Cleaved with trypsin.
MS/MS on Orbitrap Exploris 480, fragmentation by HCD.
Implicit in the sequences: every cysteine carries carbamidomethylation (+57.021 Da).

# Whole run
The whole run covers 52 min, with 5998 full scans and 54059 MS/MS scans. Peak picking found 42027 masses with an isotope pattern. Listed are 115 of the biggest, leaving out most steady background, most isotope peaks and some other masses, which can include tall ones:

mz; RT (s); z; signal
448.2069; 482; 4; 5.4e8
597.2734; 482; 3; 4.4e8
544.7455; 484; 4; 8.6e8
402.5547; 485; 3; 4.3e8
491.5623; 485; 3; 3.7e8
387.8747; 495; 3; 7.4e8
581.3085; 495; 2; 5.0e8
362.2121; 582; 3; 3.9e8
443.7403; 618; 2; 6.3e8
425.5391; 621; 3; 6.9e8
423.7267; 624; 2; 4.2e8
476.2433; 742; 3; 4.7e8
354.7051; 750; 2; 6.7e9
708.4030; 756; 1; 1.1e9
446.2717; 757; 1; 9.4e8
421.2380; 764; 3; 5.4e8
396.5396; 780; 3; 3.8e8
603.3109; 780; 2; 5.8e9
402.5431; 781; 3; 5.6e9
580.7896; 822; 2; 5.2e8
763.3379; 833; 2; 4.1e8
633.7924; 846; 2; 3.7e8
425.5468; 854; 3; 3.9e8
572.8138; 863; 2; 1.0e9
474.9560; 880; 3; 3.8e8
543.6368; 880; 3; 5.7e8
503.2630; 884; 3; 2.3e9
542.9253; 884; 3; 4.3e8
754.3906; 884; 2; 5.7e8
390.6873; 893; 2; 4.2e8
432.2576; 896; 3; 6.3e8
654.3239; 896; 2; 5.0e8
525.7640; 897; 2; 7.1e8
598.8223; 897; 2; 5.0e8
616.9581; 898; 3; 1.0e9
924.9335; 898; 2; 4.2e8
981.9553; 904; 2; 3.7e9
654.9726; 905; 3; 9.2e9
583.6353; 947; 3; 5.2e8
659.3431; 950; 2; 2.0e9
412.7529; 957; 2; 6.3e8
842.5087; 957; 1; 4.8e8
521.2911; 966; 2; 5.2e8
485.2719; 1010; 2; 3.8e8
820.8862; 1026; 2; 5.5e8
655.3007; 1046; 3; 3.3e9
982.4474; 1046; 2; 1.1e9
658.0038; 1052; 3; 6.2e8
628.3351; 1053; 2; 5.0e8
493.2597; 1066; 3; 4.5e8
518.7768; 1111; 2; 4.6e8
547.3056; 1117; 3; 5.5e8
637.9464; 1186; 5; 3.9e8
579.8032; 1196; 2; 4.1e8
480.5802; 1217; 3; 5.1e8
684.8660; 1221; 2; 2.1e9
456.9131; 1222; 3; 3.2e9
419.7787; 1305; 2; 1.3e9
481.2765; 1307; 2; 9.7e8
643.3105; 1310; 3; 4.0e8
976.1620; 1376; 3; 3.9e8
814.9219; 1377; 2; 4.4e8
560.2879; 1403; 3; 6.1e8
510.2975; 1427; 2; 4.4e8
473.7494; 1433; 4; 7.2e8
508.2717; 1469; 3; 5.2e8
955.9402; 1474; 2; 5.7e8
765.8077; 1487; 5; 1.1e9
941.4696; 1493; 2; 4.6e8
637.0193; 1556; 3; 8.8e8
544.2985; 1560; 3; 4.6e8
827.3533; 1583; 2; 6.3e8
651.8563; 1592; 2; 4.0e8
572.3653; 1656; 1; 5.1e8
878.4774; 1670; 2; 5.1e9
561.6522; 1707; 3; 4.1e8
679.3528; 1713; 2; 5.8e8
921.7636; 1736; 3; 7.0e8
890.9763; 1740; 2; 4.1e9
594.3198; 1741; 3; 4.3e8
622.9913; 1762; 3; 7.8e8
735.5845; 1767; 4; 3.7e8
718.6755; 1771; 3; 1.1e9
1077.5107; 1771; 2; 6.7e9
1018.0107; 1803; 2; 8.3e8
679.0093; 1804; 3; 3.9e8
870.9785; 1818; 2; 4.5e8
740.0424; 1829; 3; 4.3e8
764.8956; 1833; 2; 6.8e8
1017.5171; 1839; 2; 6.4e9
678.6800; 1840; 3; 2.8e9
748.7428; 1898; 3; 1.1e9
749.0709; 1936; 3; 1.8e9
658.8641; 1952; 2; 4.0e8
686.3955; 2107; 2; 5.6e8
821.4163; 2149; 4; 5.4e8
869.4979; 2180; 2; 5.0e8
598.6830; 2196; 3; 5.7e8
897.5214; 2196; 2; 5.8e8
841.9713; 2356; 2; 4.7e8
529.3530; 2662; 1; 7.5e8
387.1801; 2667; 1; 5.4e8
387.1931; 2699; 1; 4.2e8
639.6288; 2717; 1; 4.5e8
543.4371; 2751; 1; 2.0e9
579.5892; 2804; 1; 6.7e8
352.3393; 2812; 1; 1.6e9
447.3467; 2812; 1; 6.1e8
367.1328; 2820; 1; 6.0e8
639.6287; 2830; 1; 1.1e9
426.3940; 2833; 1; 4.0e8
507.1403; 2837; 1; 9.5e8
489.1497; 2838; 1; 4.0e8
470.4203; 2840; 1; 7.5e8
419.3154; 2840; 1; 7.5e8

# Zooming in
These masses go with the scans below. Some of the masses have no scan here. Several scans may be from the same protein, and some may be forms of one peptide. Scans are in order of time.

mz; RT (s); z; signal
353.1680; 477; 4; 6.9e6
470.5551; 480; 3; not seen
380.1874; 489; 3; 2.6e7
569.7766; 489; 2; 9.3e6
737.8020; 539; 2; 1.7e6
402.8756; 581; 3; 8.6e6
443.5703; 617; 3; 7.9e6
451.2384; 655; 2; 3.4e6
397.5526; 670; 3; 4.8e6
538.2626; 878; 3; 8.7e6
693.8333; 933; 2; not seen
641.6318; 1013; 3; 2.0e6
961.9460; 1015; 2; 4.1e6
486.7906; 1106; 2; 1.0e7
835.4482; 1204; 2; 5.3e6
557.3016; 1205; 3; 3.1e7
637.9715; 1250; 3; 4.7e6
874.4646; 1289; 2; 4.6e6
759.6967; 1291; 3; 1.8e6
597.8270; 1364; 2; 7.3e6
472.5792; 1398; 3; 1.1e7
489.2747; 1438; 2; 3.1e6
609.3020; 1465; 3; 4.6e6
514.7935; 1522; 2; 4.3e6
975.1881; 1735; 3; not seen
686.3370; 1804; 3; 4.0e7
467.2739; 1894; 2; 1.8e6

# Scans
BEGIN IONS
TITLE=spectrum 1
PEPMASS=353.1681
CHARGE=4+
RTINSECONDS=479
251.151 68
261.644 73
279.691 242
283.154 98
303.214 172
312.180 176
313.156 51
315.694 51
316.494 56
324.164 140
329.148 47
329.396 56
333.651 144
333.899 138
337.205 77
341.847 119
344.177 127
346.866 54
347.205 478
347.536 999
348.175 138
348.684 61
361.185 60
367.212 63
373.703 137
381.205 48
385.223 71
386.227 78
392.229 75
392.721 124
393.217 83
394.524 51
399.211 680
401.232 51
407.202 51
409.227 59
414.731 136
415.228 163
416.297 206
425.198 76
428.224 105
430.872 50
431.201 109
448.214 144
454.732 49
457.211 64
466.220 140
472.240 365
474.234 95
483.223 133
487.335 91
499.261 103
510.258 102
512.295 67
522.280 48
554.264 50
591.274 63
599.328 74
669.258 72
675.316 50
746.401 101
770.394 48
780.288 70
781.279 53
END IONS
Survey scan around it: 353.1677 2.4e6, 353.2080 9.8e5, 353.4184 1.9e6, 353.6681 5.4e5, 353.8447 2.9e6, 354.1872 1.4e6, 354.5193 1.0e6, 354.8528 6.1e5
Sequence: TQDASHGNSLSHR (highly likely, 90%)
Peak annotations: 312.18 y(2); 381.21 y(3)-H2O; 399.21 y(3); 512.30 y(4); 599.33 y(5); 770.39 y(7)

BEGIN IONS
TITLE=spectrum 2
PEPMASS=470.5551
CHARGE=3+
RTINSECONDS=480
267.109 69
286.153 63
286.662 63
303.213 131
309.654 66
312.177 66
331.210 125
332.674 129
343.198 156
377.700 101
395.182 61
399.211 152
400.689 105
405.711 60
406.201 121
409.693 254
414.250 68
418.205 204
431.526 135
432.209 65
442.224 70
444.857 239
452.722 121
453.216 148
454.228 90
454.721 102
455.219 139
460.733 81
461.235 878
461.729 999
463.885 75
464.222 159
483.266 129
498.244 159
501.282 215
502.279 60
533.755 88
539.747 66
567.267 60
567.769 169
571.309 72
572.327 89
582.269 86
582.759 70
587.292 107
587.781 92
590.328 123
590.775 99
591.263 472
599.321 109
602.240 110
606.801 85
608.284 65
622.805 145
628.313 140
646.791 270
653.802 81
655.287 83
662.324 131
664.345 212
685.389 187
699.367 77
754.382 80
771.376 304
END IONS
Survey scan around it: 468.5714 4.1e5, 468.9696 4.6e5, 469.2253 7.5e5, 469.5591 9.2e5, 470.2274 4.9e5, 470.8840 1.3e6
Same neutral mass as scan 1, at another charge and at about the same time. Shared peaks include that scan's y(2), y(3) and y(5).
Sequence: TQDASHGNSLSHR (highly likely, 90%)
Peak annotations: 312.18 y(2); 399.21 y(3); 454.23 y(8)++; 582.27 y(11)-NH3++; 590.78 y(11)++; 599.32 y(5)

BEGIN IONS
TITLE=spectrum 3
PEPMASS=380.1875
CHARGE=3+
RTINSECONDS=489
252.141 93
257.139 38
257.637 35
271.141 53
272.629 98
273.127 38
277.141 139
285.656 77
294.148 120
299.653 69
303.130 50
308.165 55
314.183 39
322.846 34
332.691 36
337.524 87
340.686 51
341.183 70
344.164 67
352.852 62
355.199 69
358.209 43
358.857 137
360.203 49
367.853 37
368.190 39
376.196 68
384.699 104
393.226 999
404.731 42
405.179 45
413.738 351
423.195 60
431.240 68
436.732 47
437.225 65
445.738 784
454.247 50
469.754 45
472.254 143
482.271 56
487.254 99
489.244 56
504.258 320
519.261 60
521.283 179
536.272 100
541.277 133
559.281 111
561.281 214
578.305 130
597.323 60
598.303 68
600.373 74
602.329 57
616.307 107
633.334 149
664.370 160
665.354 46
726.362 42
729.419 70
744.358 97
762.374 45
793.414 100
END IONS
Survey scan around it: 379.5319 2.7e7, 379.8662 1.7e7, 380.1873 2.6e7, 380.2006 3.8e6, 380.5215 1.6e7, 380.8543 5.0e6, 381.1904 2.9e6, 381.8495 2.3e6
Sequence: TM[+15.9949]PEKLEM[+15.9949]K (almost certain, 99%)
Peak annotations: 294.15 y(2); 332.69 y(5)++; 355.20 internal PEK; 358.86 parent-CH4SO+++; 405.18 y(3)-H2O; 413.74 y(7)-CH4SO++; 423.20 y(3); 436.73 y(7)-H2O++; 437.23 y(7)-NH3++; 445.74 y(7)++; 487.25 y(8)-CH4SO++; 519.26 y(8)++; 536.27 y(4); 597.32 internal PEKLE; 600.37 y(5)-CH4SO; 664.37 y(5); 729.42 y(6)-CH4SO; 744.36 internal PEKLEM[+15.9949]; 793.41 y(6)
Apparently also in the isolation window: KQTGGSGQFAR (3+), giving 358.21 b(3); 393.23 y(3); 472.25 b(5); 521.28 y(4); 559.28 b(6); 578.31 y(5); 616.31 b(7)

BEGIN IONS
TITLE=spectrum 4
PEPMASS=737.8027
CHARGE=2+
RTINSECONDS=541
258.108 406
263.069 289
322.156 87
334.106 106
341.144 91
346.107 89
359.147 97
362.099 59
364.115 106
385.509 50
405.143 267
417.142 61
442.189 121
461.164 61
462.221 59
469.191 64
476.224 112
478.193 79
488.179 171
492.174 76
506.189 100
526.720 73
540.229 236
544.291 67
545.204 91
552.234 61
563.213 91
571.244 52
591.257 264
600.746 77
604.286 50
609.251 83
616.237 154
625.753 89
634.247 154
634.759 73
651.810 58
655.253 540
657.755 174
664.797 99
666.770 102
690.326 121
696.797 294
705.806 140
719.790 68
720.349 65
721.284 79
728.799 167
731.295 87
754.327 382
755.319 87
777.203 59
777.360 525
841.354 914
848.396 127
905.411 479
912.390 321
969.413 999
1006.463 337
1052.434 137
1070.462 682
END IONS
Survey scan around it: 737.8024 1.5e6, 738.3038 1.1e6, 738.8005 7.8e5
Sequence: AADM[+15.9949]TGASVDAMM[+31.9898]R (about even, 45%) / AADM[+15.9949]TGASVDAM[+31.9898]MR (about even, 45%)
Peak annotations under the best match: 258.11 b(3); 263.07 internal DM[+15.9949]; 334.11 internal ADM[+15.9949]; 341.14 b(4)-CH4SO; 346.11 internal DM[+15.9949]T-H2O; 364.12 internal DM[+15.9949]T; 405.14 b(4); 442.19 b(5)-CH4SO; 469.19 y(3); 478.19 a(5); 488.18 b(5)-H2O; 506.19 b(5); 540.23 y(4); 545.20 b(6)-H2O; 563.21 b(6); 609.25 y(11)++; 616.24 b(7)-H2O; 634.25 b(7); 655.25 y(5); 657.76 y(12)-H2O++; 666.77 y(12)++; 705.81 parent-CH4SO++; 721.28 b(8); 728.80 parent-H2O++; 754.33 y(6); 841.35 y(7); 912.39 y(8); 969.41 y(9); 1070.46 y(10)

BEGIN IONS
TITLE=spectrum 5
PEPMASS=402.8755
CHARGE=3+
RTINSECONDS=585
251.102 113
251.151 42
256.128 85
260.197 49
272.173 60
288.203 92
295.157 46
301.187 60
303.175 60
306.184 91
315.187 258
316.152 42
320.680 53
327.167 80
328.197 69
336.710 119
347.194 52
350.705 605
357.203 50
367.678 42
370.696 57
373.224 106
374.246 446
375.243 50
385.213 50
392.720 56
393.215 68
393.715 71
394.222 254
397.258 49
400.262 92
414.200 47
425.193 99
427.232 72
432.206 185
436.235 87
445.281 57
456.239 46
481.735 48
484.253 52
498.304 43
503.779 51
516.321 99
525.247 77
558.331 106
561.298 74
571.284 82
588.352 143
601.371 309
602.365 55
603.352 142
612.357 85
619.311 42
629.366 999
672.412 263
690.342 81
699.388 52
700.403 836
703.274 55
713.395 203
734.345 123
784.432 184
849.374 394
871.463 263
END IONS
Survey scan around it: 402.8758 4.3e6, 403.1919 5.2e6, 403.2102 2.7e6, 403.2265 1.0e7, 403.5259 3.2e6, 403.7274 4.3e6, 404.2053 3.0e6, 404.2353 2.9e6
Sequence: ATYSATNTHLK (highly likely, 90%)
Peak annotations: 260.20 y(2); 357.20 y(6)++; 392.72 y(7)++; 397.26 y(3); 427.23 y(8)-H2O++; 436.24 y(8)++; 498.30 y(4); 713.40 y(6); 784.43 y(7); 871.46 y(8)
Apparently also in the isolation window: SASIDYSHAEK (3+), giving 347.19 y(3); 484.25 y(4); 571.28 y(5); 734.35 y(6); 849.37 y(7)

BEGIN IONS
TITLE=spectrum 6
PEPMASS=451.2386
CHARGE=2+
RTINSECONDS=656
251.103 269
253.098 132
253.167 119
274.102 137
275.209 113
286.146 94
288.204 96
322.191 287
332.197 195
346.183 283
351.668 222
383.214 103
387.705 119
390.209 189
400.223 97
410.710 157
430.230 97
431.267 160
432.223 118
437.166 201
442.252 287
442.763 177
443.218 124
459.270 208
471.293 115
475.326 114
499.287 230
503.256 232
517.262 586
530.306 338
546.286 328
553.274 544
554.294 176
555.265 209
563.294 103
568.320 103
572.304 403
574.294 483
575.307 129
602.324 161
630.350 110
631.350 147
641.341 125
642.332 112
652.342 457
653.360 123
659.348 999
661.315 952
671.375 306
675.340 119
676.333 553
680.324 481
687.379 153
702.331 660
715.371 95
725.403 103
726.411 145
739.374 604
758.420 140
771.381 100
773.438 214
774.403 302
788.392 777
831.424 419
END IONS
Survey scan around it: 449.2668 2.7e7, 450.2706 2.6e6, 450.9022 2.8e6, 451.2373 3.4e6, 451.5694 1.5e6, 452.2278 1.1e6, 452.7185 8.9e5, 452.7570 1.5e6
Sequence: IEEALGNR (almost certain, 99%)
Peak annotations: 346.18 y(3); 443.22 b(4); 459.27 y(4); 530.31 y(5); 641.34 y(6)-H2O; 642.33 y(6)-NH3; 659.35 y(6); 788.39 y(7)
Apparently also in the isolation window: ATKVDGVYSADPK (3+), giving 430.23 y(4); 517.26 y(5); 572.30 b(6); 671.38 b(7); 680.32 y(6)

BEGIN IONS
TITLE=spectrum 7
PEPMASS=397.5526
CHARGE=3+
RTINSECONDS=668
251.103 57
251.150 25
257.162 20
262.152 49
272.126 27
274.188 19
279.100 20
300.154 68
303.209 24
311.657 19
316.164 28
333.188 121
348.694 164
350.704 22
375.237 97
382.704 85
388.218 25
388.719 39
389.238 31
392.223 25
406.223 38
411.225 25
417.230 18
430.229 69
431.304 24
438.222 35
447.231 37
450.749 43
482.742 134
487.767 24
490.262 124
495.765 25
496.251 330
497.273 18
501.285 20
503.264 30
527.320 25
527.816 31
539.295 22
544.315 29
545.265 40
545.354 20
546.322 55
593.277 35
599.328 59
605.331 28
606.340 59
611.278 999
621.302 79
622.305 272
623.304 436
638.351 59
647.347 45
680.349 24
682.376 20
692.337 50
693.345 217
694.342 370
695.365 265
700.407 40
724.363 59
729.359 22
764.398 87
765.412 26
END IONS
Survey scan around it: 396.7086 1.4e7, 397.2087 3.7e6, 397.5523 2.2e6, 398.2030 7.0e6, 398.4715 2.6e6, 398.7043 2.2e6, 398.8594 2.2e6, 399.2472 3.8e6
Sequence: LIAEAM[+15.9949]DKVGK (highly likely, 90%)
Peak annotations: 303.21 y(3); 350.70 y(7)-CH4SO++; 382.70 y(7)++; 431.30 y(4); 438.22 y(8)-H2O++; 447.23 y(8)++; 450.75 y(9)-CH4SO++; 482.74 y(9)++; 539.30 y(10)++; 546.32 y(5); 700.41 y(7)-CH4SO; 764.40 y(7)

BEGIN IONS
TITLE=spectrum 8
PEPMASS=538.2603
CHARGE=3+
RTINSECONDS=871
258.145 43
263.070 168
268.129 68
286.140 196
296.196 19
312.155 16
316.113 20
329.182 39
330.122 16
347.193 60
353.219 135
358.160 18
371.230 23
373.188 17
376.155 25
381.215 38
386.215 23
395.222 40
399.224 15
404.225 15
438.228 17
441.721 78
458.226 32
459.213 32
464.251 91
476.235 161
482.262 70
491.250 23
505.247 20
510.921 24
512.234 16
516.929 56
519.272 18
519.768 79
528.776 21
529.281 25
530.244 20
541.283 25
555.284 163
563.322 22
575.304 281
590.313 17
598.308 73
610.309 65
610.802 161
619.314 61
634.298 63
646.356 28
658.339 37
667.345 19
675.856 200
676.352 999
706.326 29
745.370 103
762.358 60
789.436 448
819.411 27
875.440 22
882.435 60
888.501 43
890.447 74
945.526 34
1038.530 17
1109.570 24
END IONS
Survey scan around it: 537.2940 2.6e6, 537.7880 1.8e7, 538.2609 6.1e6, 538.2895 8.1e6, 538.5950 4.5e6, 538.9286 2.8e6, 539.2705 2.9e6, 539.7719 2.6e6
Sequence: DM[+15.9949]LQAGVHFGHQTR (almost certain, 99%)
Peak annotations: 263.07 b(2); 312.16 b(3)-CH4SO; 373.19 y(6)++; 376.16 b(3); 386.22 y(3)-H2O; 404.23 y(3); 441.72 y(7)++; 491.25 y(8)++; 516.93 parent-CH4SO+++; 519.77 y(9)++; 541.28 y(4); 555.28 y(10)++; 598.31 y(5); 610.31 y(11)-H2O++; 610.80 y(11)-NH3++; 619.31 y(11)++; 667.35 y(12)-NH3++; 675.86 y(12)++; 745.37 y(6); 882.44 y(7); 1038.53 y(9); 1109.57 y(10)
Apparently also in the isolation window: EGVITVEEAK (2+), giving 286.14 b(3); 347.19 y(3); 399.22 b(4); 476.24 y(4); 575.30 y(5); 676.35 y(6); 789.44 y(7); 888.50 y(8); 945.53 y(9)

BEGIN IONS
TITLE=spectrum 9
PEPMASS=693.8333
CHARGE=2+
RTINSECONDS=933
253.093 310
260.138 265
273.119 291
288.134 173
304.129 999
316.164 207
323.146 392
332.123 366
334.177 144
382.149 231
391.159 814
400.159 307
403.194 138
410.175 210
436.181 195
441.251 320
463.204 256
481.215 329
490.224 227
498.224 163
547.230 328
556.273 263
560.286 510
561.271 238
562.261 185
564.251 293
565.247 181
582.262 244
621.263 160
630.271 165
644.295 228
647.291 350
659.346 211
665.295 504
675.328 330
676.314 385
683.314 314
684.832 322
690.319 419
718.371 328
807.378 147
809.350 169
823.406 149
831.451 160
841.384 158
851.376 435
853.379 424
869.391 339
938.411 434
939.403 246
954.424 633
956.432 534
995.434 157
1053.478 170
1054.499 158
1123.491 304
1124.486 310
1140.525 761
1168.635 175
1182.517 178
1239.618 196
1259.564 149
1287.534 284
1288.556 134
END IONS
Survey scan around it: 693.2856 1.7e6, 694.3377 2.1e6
Sequence: FVSVTYGANSGER (almost certain, 99%)
Peak annotations: 316.16 b(3)-H2O; 334.18 b(3); 562.26 y(5); 684.83 parent-H2O++; 690.32 y(7); 853.38 y(8); 954.42 y(9); 1053.48 y(10); 1123.49 y(11)-NH3; 1124.49 y(11)-NH3 M+1; 1140.53 y(11); 1239.62 y(12)

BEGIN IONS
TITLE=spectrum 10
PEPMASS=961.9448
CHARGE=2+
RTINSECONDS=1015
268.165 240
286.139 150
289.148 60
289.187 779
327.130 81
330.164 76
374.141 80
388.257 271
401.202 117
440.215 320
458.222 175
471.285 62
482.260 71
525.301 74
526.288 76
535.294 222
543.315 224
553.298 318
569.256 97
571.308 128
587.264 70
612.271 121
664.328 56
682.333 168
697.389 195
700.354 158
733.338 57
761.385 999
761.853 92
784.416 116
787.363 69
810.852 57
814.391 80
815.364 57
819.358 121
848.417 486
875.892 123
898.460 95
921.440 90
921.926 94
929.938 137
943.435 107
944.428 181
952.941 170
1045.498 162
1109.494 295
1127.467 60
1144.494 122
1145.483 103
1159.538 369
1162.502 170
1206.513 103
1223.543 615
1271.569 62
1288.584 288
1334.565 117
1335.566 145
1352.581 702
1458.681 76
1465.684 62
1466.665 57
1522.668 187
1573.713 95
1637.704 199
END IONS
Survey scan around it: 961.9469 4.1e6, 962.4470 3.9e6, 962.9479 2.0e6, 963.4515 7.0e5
Sequence: ATIDGLENM[+15.9949]NSPEM[+15.9949]VAAK (almost certain, 99%)
Peak annotations: 268.17 b(3)-H2O; 286.14 internal IDG; 289.19 y(3); 330.16 internal TID; 388.26 y(4); 401.20 b(4); 440.22 b(5)-H2O; 458.22 b(5); 535.29 y(5); 543.32 a(6); 553.30 b(6)-H2O; 571.31 b(6); 612.27 y(11)++; 664.33 y(6); 682.33 b(7)-H2O; 697.39 y(7)-CH4SO; 700.35 b(7); 733.34 y(13)++; 761.39 y(7); 761.85 y(14)++; 784.42 y(8)-CH4SO; 787.36 y(15)-CH4SO++; 810.85 y(15)-NH3++; 814.39 b(8); 819.36 y(15)++; 848.42 y(8); 875.89 y(16)++; 898.46 y(9)-CH4SO; 929.94 parent-CH4SO++; 943.44 b(9)-H2O; 952.94 parent-H2O++; 1045.50 y(10)-CH4SO; 1109.49 y(10); 1144.49 b(11)-H2O; 1145.48 b(11)-NH3; 1159.54 y(11)-CH4SO; 1162.50 b(11); 1206.51 y(11)-NH3; 1223.54 y(11); 1288.58 y(12)-CH4SO; 1334.57 y(12)-H2O; 1335.57 y(12)-NH3; 1352.58 y(12); 1458.68 y(14)-CH4SO; 1465.68 y(13); 1522.67 y(14); 1573.71 y(15)-CH4SO; 1637.70 y(15)

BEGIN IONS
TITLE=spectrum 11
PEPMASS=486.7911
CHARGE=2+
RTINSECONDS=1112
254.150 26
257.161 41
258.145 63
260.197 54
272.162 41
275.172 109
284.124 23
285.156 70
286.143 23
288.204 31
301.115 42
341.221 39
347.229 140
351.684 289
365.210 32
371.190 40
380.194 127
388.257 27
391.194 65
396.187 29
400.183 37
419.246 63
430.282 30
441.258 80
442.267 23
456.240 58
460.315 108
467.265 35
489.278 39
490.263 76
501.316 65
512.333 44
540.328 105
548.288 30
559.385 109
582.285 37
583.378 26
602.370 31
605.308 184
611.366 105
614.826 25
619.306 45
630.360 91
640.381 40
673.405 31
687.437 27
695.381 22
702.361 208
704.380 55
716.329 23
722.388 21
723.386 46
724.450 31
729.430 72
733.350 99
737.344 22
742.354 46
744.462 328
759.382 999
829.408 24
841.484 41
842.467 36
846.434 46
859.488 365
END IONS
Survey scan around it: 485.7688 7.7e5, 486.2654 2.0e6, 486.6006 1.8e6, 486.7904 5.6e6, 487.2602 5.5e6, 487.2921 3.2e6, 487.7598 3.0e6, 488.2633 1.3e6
Sequence: LDGQVISIK (almost certain, 99%)
Peak annotations: 258.15 a(3); 260.20 y(2); 285.16 internal GQV; 286.14 b(3); 301.12 internal DGQ; 341.22 internal QVI; 347.23 y(3); 396.19 b(4)-H2O; 400.18 internal DGQV; 460.32 y(4); 559.39 y(5); 687.44 y(6); 695.38 b(7)-H2O; 744.46 y(7); 841.48 y(8)-H2O; 842.47 y(8)-NH3; 859.49 y(8)
Apparently also in the isolation window: TLGPGEMLR (2+), giving 272.16 b(3); 288.20 y(2); 419.25 y(3); 548.29 y(4); 605.31 y(5); 702.36 y(6); 759.38 y(7)

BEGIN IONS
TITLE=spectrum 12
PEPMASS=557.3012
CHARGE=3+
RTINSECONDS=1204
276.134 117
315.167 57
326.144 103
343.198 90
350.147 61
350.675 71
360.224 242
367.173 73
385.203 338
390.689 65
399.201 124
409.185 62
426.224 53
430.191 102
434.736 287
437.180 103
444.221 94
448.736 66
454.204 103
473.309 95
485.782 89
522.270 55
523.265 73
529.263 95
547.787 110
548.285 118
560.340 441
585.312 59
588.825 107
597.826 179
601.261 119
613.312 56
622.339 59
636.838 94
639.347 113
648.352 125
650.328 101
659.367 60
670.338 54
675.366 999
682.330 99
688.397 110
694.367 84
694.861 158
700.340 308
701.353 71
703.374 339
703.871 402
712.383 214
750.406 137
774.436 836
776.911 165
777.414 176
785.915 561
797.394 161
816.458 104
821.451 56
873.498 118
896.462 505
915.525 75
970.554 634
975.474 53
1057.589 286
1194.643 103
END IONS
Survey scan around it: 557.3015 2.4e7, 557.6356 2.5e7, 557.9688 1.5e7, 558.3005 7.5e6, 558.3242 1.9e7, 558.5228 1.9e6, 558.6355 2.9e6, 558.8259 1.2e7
Sequence: VFQTHSPVVDSINVK (almost certain, 99%)
Peak annotations: 276.13 internal FQ; 315.17 internal SIN; 326.14 internal THS; 343.20 y(3)-NH3; 350.68 b(6)++; 360.22 y(3); 367.17 internal QTH; 390.69 b(7)-NH3++; 399.20 b(7)++; 430.19 internal DSIN; 448.74 b(8)++; 454.20 internal QTHS; 473.31 y(4); 485.78 y(9)++; 560.34 y(5); 585.31 a(5); 588.83 y(11)-H2O++; 597.83 y(11)++; 613.31 b(5); 639.35 y(12)-H2O++; 648.35 y(12)++; 675.37 y(6); 682.33 b(6)-H2O; 700.34 b(6); 703.37 y(13)-H2O++; 703.87 y(13)-H2O++ M+1; 712.38 y(13)++; 774.44 y(7); 776.91 y(14)-H2O++; 777.41 y(14)-H2O++ M+1; 785.92 y(14)++; 797.39 b(7); 873.50 y(8); 896.46 b(8); 970.55 y(9); 1057.59 y(10); 1194.64 y(11)

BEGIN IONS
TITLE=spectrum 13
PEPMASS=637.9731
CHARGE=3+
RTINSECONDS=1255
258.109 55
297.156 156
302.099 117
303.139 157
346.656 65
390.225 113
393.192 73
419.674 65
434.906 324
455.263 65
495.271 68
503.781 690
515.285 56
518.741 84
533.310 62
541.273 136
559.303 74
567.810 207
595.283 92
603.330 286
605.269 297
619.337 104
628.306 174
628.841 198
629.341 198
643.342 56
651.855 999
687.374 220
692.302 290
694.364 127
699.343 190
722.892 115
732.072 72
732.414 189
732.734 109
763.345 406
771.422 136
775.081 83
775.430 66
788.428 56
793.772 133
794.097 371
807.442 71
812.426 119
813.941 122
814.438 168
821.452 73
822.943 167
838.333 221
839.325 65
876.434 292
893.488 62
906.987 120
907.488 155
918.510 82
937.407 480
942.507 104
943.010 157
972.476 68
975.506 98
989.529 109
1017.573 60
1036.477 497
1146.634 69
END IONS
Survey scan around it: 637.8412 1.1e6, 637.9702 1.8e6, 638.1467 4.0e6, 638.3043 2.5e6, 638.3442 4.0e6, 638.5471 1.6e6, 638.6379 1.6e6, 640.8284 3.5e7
Sequence: KGEM[+15.9949]NFDVVIASPDAM[+15.9949]R (highly likely, 90%)
Peak annotations: 297.16 b(3)-H2O; 303.14 y(5)++; 346.66 y(6)++; 393.19 y(3); 419.67 b(7)++; 518.74 b(9)++; 541.27 y(5)-CH4SO; 605.27 y(5); 628.31 y(6)-CH4SO; 692.30 y(6); 699.34 y(7)-CH4SO; 763.35 y(7); 812.43 y(8)-CH4SO; 838.33 b(7); 876.43 y(8); 937.41 b(8); 972.48 b(9)-CH4SO; 975.51 y(9); 1036.48 b(9)

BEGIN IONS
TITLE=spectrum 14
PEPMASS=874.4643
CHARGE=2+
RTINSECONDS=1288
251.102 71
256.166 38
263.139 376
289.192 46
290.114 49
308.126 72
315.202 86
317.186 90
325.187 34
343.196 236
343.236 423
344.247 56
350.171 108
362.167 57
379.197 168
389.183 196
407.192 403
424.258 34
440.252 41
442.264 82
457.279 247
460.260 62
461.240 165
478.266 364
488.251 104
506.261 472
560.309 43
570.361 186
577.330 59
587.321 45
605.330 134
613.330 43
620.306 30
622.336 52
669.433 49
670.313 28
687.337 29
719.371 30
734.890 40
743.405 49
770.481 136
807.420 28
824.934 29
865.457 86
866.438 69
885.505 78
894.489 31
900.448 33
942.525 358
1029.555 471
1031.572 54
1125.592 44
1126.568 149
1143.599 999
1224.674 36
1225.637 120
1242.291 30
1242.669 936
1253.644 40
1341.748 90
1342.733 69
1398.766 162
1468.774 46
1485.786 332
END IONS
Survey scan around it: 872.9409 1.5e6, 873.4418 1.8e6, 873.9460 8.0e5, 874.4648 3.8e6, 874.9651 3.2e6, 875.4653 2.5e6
Sequence: VYSGVVNSGDTVLNPVK (almost certain, 99%)
Peak annotations: 251.10 internal YS; 256.17 internal GVV; 263.14 b(2); 290.11 internal YSG-H2O; 308.13 internal YSG; 325.19 internal LNP; 343.20 internal SGVV; 343.24 y(3); 350.17 b(3); 379.20 a(4); 389.18 b(4)-H2O; 407.19 b(4); 424.26 internal VLNP; 440.25 y(4)-NH3; 457.28 y(4); 478.27 a(5); 488.25 b(5)-H2O; 506.26 b(5); 570.36 y(5); 587.32 b(6)-H2O; 605.33 b(6); 613.33 y(12)-NH3++; 669.43 y(6); 719.37 b(7); 734.89 y(15)-NH3++; 743.41 y(15)++; 770.48 y(7); 824.93 y(16)++; 865.46 parent-H2O++; 885.51 y(8); 942.53 y(9); 1029.56 y(10); 1125.59 y(11)-H2O; 1126.57 y(11)-NH3; 1143.60 y(11); 1224.67 y(12)-H2O; 1225.64 y(12)-NH3; 1242.67 y(12); 1341.75 y(13); 1398.77 y(14); 1468.77 y(15)-NH3; 1485.79 y(15)

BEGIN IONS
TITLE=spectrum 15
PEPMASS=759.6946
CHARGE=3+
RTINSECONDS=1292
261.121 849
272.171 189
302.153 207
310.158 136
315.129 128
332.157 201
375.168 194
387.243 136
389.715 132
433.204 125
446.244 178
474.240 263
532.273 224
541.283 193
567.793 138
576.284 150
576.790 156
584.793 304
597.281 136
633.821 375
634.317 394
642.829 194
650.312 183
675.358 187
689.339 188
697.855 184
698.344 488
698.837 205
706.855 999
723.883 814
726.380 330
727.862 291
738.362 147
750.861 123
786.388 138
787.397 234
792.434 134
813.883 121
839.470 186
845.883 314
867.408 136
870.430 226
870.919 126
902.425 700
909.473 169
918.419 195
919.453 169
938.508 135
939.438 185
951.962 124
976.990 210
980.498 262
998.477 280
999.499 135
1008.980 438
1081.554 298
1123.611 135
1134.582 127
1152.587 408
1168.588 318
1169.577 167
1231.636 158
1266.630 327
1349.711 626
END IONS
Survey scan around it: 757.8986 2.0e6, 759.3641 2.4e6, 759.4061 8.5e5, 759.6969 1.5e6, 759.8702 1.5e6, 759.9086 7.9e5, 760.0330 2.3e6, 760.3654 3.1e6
Sequence: IM[+15.9949]NVLGEPIDM[+15.9949]KGDIGEEER (highly likely, 90%)
Peak annotations: 375.17 b(3); 433.20 y(3); 446.24 a(4); 474.24 b(4); 706.86 b(13)-H2O++; 738.36 parent-CH4SO+++; 813.88 y(15)-CH4SO++; 845.88 y(15)++; 870.43 b(8); 902.43 y(16)++; 951.96 y(17)++; 1008.98 y(18)++

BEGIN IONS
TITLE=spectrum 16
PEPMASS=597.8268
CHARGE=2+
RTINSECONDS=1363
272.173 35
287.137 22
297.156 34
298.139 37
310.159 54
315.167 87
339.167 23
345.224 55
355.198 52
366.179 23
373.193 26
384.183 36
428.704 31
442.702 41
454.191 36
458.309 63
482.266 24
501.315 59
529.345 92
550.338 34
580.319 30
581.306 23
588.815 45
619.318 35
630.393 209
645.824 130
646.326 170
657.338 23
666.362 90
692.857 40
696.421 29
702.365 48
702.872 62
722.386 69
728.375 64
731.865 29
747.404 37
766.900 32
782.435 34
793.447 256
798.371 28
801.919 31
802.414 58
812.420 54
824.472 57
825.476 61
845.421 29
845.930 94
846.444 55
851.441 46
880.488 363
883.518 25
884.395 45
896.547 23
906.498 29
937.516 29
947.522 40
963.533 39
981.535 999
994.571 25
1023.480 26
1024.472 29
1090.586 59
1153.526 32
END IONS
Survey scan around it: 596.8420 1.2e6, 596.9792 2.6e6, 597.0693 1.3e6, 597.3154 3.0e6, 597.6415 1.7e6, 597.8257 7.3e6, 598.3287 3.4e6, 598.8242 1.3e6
Sequence: NVTSYTALIGR (almost certain, 99%)
Peak annotations: 297.16 b(3)-H2O; 298.14 b(3)-NH3; 315.17 b(3); 345.22 y(3); 384.18 b(4)-H2O; 458.31 y(4); 482.27 y(9)-H2O++; 529.35 y(5); 630.39 y(6); 880.49 y(8); 981.54 y(9)

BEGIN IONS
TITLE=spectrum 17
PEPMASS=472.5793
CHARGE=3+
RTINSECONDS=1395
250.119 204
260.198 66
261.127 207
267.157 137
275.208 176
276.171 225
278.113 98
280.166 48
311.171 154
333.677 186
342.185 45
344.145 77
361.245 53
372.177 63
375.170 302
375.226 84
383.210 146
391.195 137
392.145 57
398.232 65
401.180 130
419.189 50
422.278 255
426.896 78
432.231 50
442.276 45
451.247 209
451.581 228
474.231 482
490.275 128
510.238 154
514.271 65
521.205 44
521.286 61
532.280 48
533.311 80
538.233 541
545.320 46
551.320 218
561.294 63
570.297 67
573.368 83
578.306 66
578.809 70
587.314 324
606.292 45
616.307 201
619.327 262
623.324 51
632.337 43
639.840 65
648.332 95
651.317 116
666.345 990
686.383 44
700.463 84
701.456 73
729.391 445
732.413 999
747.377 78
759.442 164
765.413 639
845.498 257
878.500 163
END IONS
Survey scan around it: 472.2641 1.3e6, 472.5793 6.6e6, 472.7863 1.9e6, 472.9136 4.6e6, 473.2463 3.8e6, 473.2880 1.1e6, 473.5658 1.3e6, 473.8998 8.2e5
Sequence: M[+15.9949]INYLVDEFKK (almost certain, 99%)
Peak annotations: 250.12 internal NY-CO; 261.13 b(2); 267.16 y(4)-H2O++; 275.21 y(2); 276.17 internal FK; 278.11 internal NY; 311.17 b(3)-CH4SO; 333.68 y(5)++; 344.15 internal VDE; 375.17 b(3); 383.21 y(6)++; 391.20 internal INY; 392.15 internal DEF; 422.28 y(3); 451.25 parent-CH4SO+++; 451.58 parent-CH4SO+++ M+1; 474.23 b(4)-CH4SO; 510.24 a(4); 521.21 b(4)-NH3; 521.29 y(8)++; 533.31 y(4)-H2O; 538.23 b(4); 551.32 y(4); 578.31 y(9)++; 578.81 y(9)++ M+1; 623.32 a(5); 648.33 y(5)-H2O; 651.32 b(5); 666.35 y(5); 686.38 b(6)-CH4SO; 765.41 y(6); 878.50 y(7)
Apparently also in the isolation window: VLLEELTK (2+), giving 361.25 y(3); 619.33 y(5); 732.41 y(6); 845.50 y(7)

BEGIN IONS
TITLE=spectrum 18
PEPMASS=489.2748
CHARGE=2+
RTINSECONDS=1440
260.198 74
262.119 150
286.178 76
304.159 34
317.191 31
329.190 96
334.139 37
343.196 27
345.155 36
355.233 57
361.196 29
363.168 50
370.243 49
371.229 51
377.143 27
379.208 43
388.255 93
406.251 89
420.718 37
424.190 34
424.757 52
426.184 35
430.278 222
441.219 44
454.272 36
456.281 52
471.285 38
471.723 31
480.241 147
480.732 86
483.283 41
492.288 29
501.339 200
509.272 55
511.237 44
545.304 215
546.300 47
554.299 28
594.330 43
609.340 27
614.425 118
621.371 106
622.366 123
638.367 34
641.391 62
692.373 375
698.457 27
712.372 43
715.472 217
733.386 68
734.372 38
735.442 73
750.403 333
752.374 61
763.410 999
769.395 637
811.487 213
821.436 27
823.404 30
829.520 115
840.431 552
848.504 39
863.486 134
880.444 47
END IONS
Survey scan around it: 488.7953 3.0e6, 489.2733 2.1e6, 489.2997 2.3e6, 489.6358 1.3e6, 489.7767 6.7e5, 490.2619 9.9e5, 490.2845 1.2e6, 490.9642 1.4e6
Sequence: TLAFDLAAR (almost certain, 99%)
Peak annotations: 286.18 b(3); 317.19 y(3); 334.14 internal AFD; 430.28 y(4); 545.30 y(5); 692.37 y(6); 763.41 y(7)
Apparently also in the isolation window: FNTLIQIK (2+), giving 260.20 y(2); 262.12 b(2); 363.17 b(3); 388.26 y(3); 501.34 y(4); 614.43 y(5); 715.47 y(6); 829.52 y(7)

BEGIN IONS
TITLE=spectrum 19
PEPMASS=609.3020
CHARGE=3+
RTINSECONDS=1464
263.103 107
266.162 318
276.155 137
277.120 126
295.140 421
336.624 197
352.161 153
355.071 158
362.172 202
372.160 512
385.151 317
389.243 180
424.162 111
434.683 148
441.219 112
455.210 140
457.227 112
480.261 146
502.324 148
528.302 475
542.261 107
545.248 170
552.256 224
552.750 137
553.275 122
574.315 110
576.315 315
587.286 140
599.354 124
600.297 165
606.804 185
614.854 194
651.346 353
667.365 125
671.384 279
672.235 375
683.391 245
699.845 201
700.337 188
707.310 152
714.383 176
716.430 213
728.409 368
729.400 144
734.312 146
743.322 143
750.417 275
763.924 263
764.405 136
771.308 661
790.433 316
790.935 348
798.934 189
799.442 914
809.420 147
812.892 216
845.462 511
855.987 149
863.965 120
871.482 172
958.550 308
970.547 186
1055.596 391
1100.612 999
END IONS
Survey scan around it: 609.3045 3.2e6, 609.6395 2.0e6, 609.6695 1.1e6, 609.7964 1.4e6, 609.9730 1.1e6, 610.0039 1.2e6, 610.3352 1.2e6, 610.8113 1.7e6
Sequence: SGM[+15.9949]HQDVPLEDVIIEK (almost certain, 99%)
Peak annotations: 276.16 y(2); 336.62 b(6)++; 389.24 y(3); 434.68 b(8)++; 457.23 internal LEDV; 502.32 y(4); 528.30 y(9)++; 667.37 internal PLEDVI; 672.24 b(6); 707.31 b(7)-CH4SO; 771.31 b(7); 845.46 y(7); 958.55 y(8); 1055.60 y(9)
Apparently also in the isolation window: VFDVHKPGPVVVETFR (3+), giving 362.17 b(3); 651.35 y(5); 750.42 y(6); 1100.61 y(10)

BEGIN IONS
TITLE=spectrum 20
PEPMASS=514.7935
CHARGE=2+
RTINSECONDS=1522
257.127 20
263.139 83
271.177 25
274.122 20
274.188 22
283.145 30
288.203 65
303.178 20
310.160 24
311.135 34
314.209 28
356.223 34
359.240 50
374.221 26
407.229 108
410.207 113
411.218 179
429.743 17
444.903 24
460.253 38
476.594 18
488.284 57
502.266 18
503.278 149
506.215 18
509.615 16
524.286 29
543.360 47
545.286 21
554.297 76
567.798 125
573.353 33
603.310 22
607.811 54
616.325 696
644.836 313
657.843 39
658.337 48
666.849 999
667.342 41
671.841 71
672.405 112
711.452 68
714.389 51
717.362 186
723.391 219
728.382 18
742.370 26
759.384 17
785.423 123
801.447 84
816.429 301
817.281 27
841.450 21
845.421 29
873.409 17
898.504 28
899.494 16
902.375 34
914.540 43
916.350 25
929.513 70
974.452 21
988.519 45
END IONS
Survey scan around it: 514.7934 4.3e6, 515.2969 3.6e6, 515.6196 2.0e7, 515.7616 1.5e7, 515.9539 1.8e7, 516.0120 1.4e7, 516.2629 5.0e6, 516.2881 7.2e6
Sequence: VLVYFYPK (almost certain, 99%)
Peak annotations: 407.23 y(3); 554.30 y(4); 717.36 y(5); 785.42 b(6); 816.43 y(6); 929.51 y(7)
Apparently also in the isolation window: VITPEFVRDEIAR (3+), giving 314.21 b(3); 359.24 y(3); 488.28 y(4); 603.31 y(5)

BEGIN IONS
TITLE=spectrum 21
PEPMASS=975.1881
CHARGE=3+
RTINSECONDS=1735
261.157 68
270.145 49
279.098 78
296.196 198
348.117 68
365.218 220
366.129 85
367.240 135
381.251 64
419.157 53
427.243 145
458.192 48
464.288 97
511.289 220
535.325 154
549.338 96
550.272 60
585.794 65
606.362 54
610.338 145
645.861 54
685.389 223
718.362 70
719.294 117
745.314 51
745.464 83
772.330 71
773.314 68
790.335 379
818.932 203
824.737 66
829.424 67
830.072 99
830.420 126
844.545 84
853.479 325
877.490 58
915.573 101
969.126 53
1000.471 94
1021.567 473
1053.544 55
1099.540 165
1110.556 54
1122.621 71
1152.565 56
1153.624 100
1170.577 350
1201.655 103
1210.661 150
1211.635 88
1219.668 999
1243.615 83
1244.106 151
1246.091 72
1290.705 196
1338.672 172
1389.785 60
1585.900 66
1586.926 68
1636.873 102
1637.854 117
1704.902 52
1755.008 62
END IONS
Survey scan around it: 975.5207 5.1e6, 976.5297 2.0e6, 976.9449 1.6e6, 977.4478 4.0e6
Sequence: FGQDEAAAPIVAPAPVVAPTPAPAPVVENK (highly likely, 90%)
Peak annotations: 261.16 y(2); 270.15 internal APT; 296.20 internal PVV; 365.22 internal PAPV; 381.25 internal APIV; 427.24 y(8)++; 464.29 internal PAPVV; 511.29 y(10)++; 535.33 internal PAPVVA; 549.34 internal PIVAPA; 610.34 y(12)++; 645.86 y(13)++; 685.39 y(6); 719.29 b(7); 772.33 b(8)-H2O; 773.31 b(8)-NH3; 790.34 b(8); 853.48 y(8); 877.49 y(18)++; 1000.47 b(10); 1021.57 y(10); 1099.54 b(11); 1122.62 y(11); 1152.57 b(12)-H2O; 1170.58 b(12); 1201.66 y(12)-H2O; 1219.67 y(12); 1290.71 y(13); 1338.67 b(14); 1389.79 y(14); 1585.90 y(16); 1704.90 b(18)

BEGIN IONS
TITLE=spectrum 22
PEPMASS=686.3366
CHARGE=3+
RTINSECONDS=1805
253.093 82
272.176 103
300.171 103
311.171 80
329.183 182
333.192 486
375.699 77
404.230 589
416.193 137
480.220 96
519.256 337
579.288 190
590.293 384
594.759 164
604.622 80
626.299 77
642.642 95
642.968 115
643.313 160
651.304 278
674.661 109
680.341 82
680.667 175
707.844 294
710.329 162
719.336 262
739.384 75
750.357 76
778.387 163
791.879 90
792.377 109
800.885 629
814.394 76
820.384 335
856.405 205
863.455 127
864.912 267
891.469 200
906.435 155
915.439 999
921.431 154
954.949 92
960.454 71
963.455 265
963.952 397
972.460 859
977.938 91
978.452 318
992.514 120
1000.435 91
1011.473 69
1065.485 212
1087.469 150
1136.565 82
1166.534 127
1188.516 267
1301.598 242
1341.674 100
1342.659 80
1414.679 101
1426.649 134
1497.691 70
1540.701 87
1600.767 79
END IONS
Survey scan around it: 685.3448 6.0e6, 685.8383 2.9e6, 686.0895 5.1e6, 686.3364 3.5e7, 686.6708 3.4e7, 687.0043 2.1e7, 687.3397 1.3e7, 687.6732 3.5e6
Sequence: QCLIQLCMKGTYDWLK (less likely, 35%)
Peak annotations: 579.29 b(9)-H2O++; 626.30 b(5)-NH3; 651.30 y(10)++; 680.67 parent-NH3+++; 707.84 y(11)++; 739.38 b(6)-NH3; 992.51 y(8)-H2O; 1301.60 y(10); 1414.68 y(11)

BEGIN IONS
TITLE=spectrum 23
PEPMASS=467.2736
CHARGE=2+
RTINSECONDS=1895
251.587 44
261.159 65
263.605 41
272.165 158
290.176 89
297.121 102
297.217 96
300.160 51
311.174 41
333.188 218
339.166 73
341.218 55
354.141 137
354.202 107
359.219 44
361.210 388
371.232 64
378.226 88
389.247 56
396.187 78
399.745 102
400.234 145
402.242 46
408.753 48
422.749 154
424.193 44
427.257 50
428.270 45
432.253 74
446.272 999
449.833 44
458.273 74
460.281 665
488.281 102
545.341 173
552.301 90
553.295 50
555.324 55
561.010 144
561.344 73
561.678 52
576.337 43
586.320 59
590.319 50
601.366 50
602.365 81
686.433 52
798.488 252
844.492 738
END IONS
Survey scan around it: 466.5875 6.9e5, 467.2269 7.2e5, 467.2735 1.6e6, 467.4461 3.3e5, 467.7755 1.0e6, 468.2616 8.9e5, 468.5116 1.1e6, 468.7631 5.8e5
Sequence: VTVTSLTGR (about even, 55%)
Peak annotations: 333.19 y(3); 428.27 y(4)-H2O; 446.27 y(4); 458.27 parent-H2O++; 488.28 b(5); 601.37 b(6)

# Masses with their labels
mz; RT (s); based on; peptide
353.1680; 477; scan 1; TQDASHGNSLSHR
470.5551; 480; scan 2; TQDASHGNSLSHR
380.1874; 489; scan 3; TM[+15.9949]PEKLEM[+15.9949]K
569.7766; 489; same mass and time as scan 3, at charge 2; TM[+15.9949]PEKLEM[+15.9949]K
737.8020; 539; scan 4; AADM[+15.9949]TGASVDAMM[+31.9898]R (site uncertain)
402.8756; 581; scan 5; ATYSATNTHLK
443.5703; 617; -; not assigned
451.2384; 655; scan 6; IEEALGNR
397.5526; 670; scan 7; LIAEAM[+15.9949]DKVGK
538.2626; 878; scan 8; DM[+15.9949]LQAGVHFGHQTR
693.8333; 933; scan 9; FVSVTYGANSGER
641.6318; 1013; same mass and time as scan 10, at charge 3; ATIDGLENM[+15.9949]NSPEM[+15.9949]VAAK
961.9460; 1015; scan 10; ATIDGLENM[+15.9949]NSPEM[+15.9949]VAAK
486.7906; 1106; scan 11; LDGQVISIK
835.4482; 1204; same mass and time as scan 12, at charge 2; VFQTHSPVVDSINVK
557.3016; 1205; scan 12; VFQTHSPVVDSINVK
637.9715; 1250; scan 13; KGEM[+15.9949]NFDVVIASPDAM[+15.9949]R
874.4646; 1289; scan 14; VYSGVVNSGDTVLNPVK
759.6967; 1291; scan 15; IM[+15.9949]NVLGEPIDM[+15.9949]KGDIGEEER
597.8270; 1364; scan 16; NVTSYTALIGR
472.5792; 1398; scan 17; M[+15.9949]INYLVDEFKK
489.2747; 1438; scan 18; TLAFDLAAR
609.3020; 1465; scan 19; SGM[+15.9949]HQDVPLEDVIIEK
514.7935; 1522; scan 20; VLVYFYPK
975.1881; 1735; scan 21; FGQDEAAAPIVAPAPVVAPTPAPAPVVENK
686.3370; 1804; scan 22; QCLIQLCMKGTYDWLK (only a guess)
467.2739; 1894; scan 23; VTVTSLTGR (uncertain)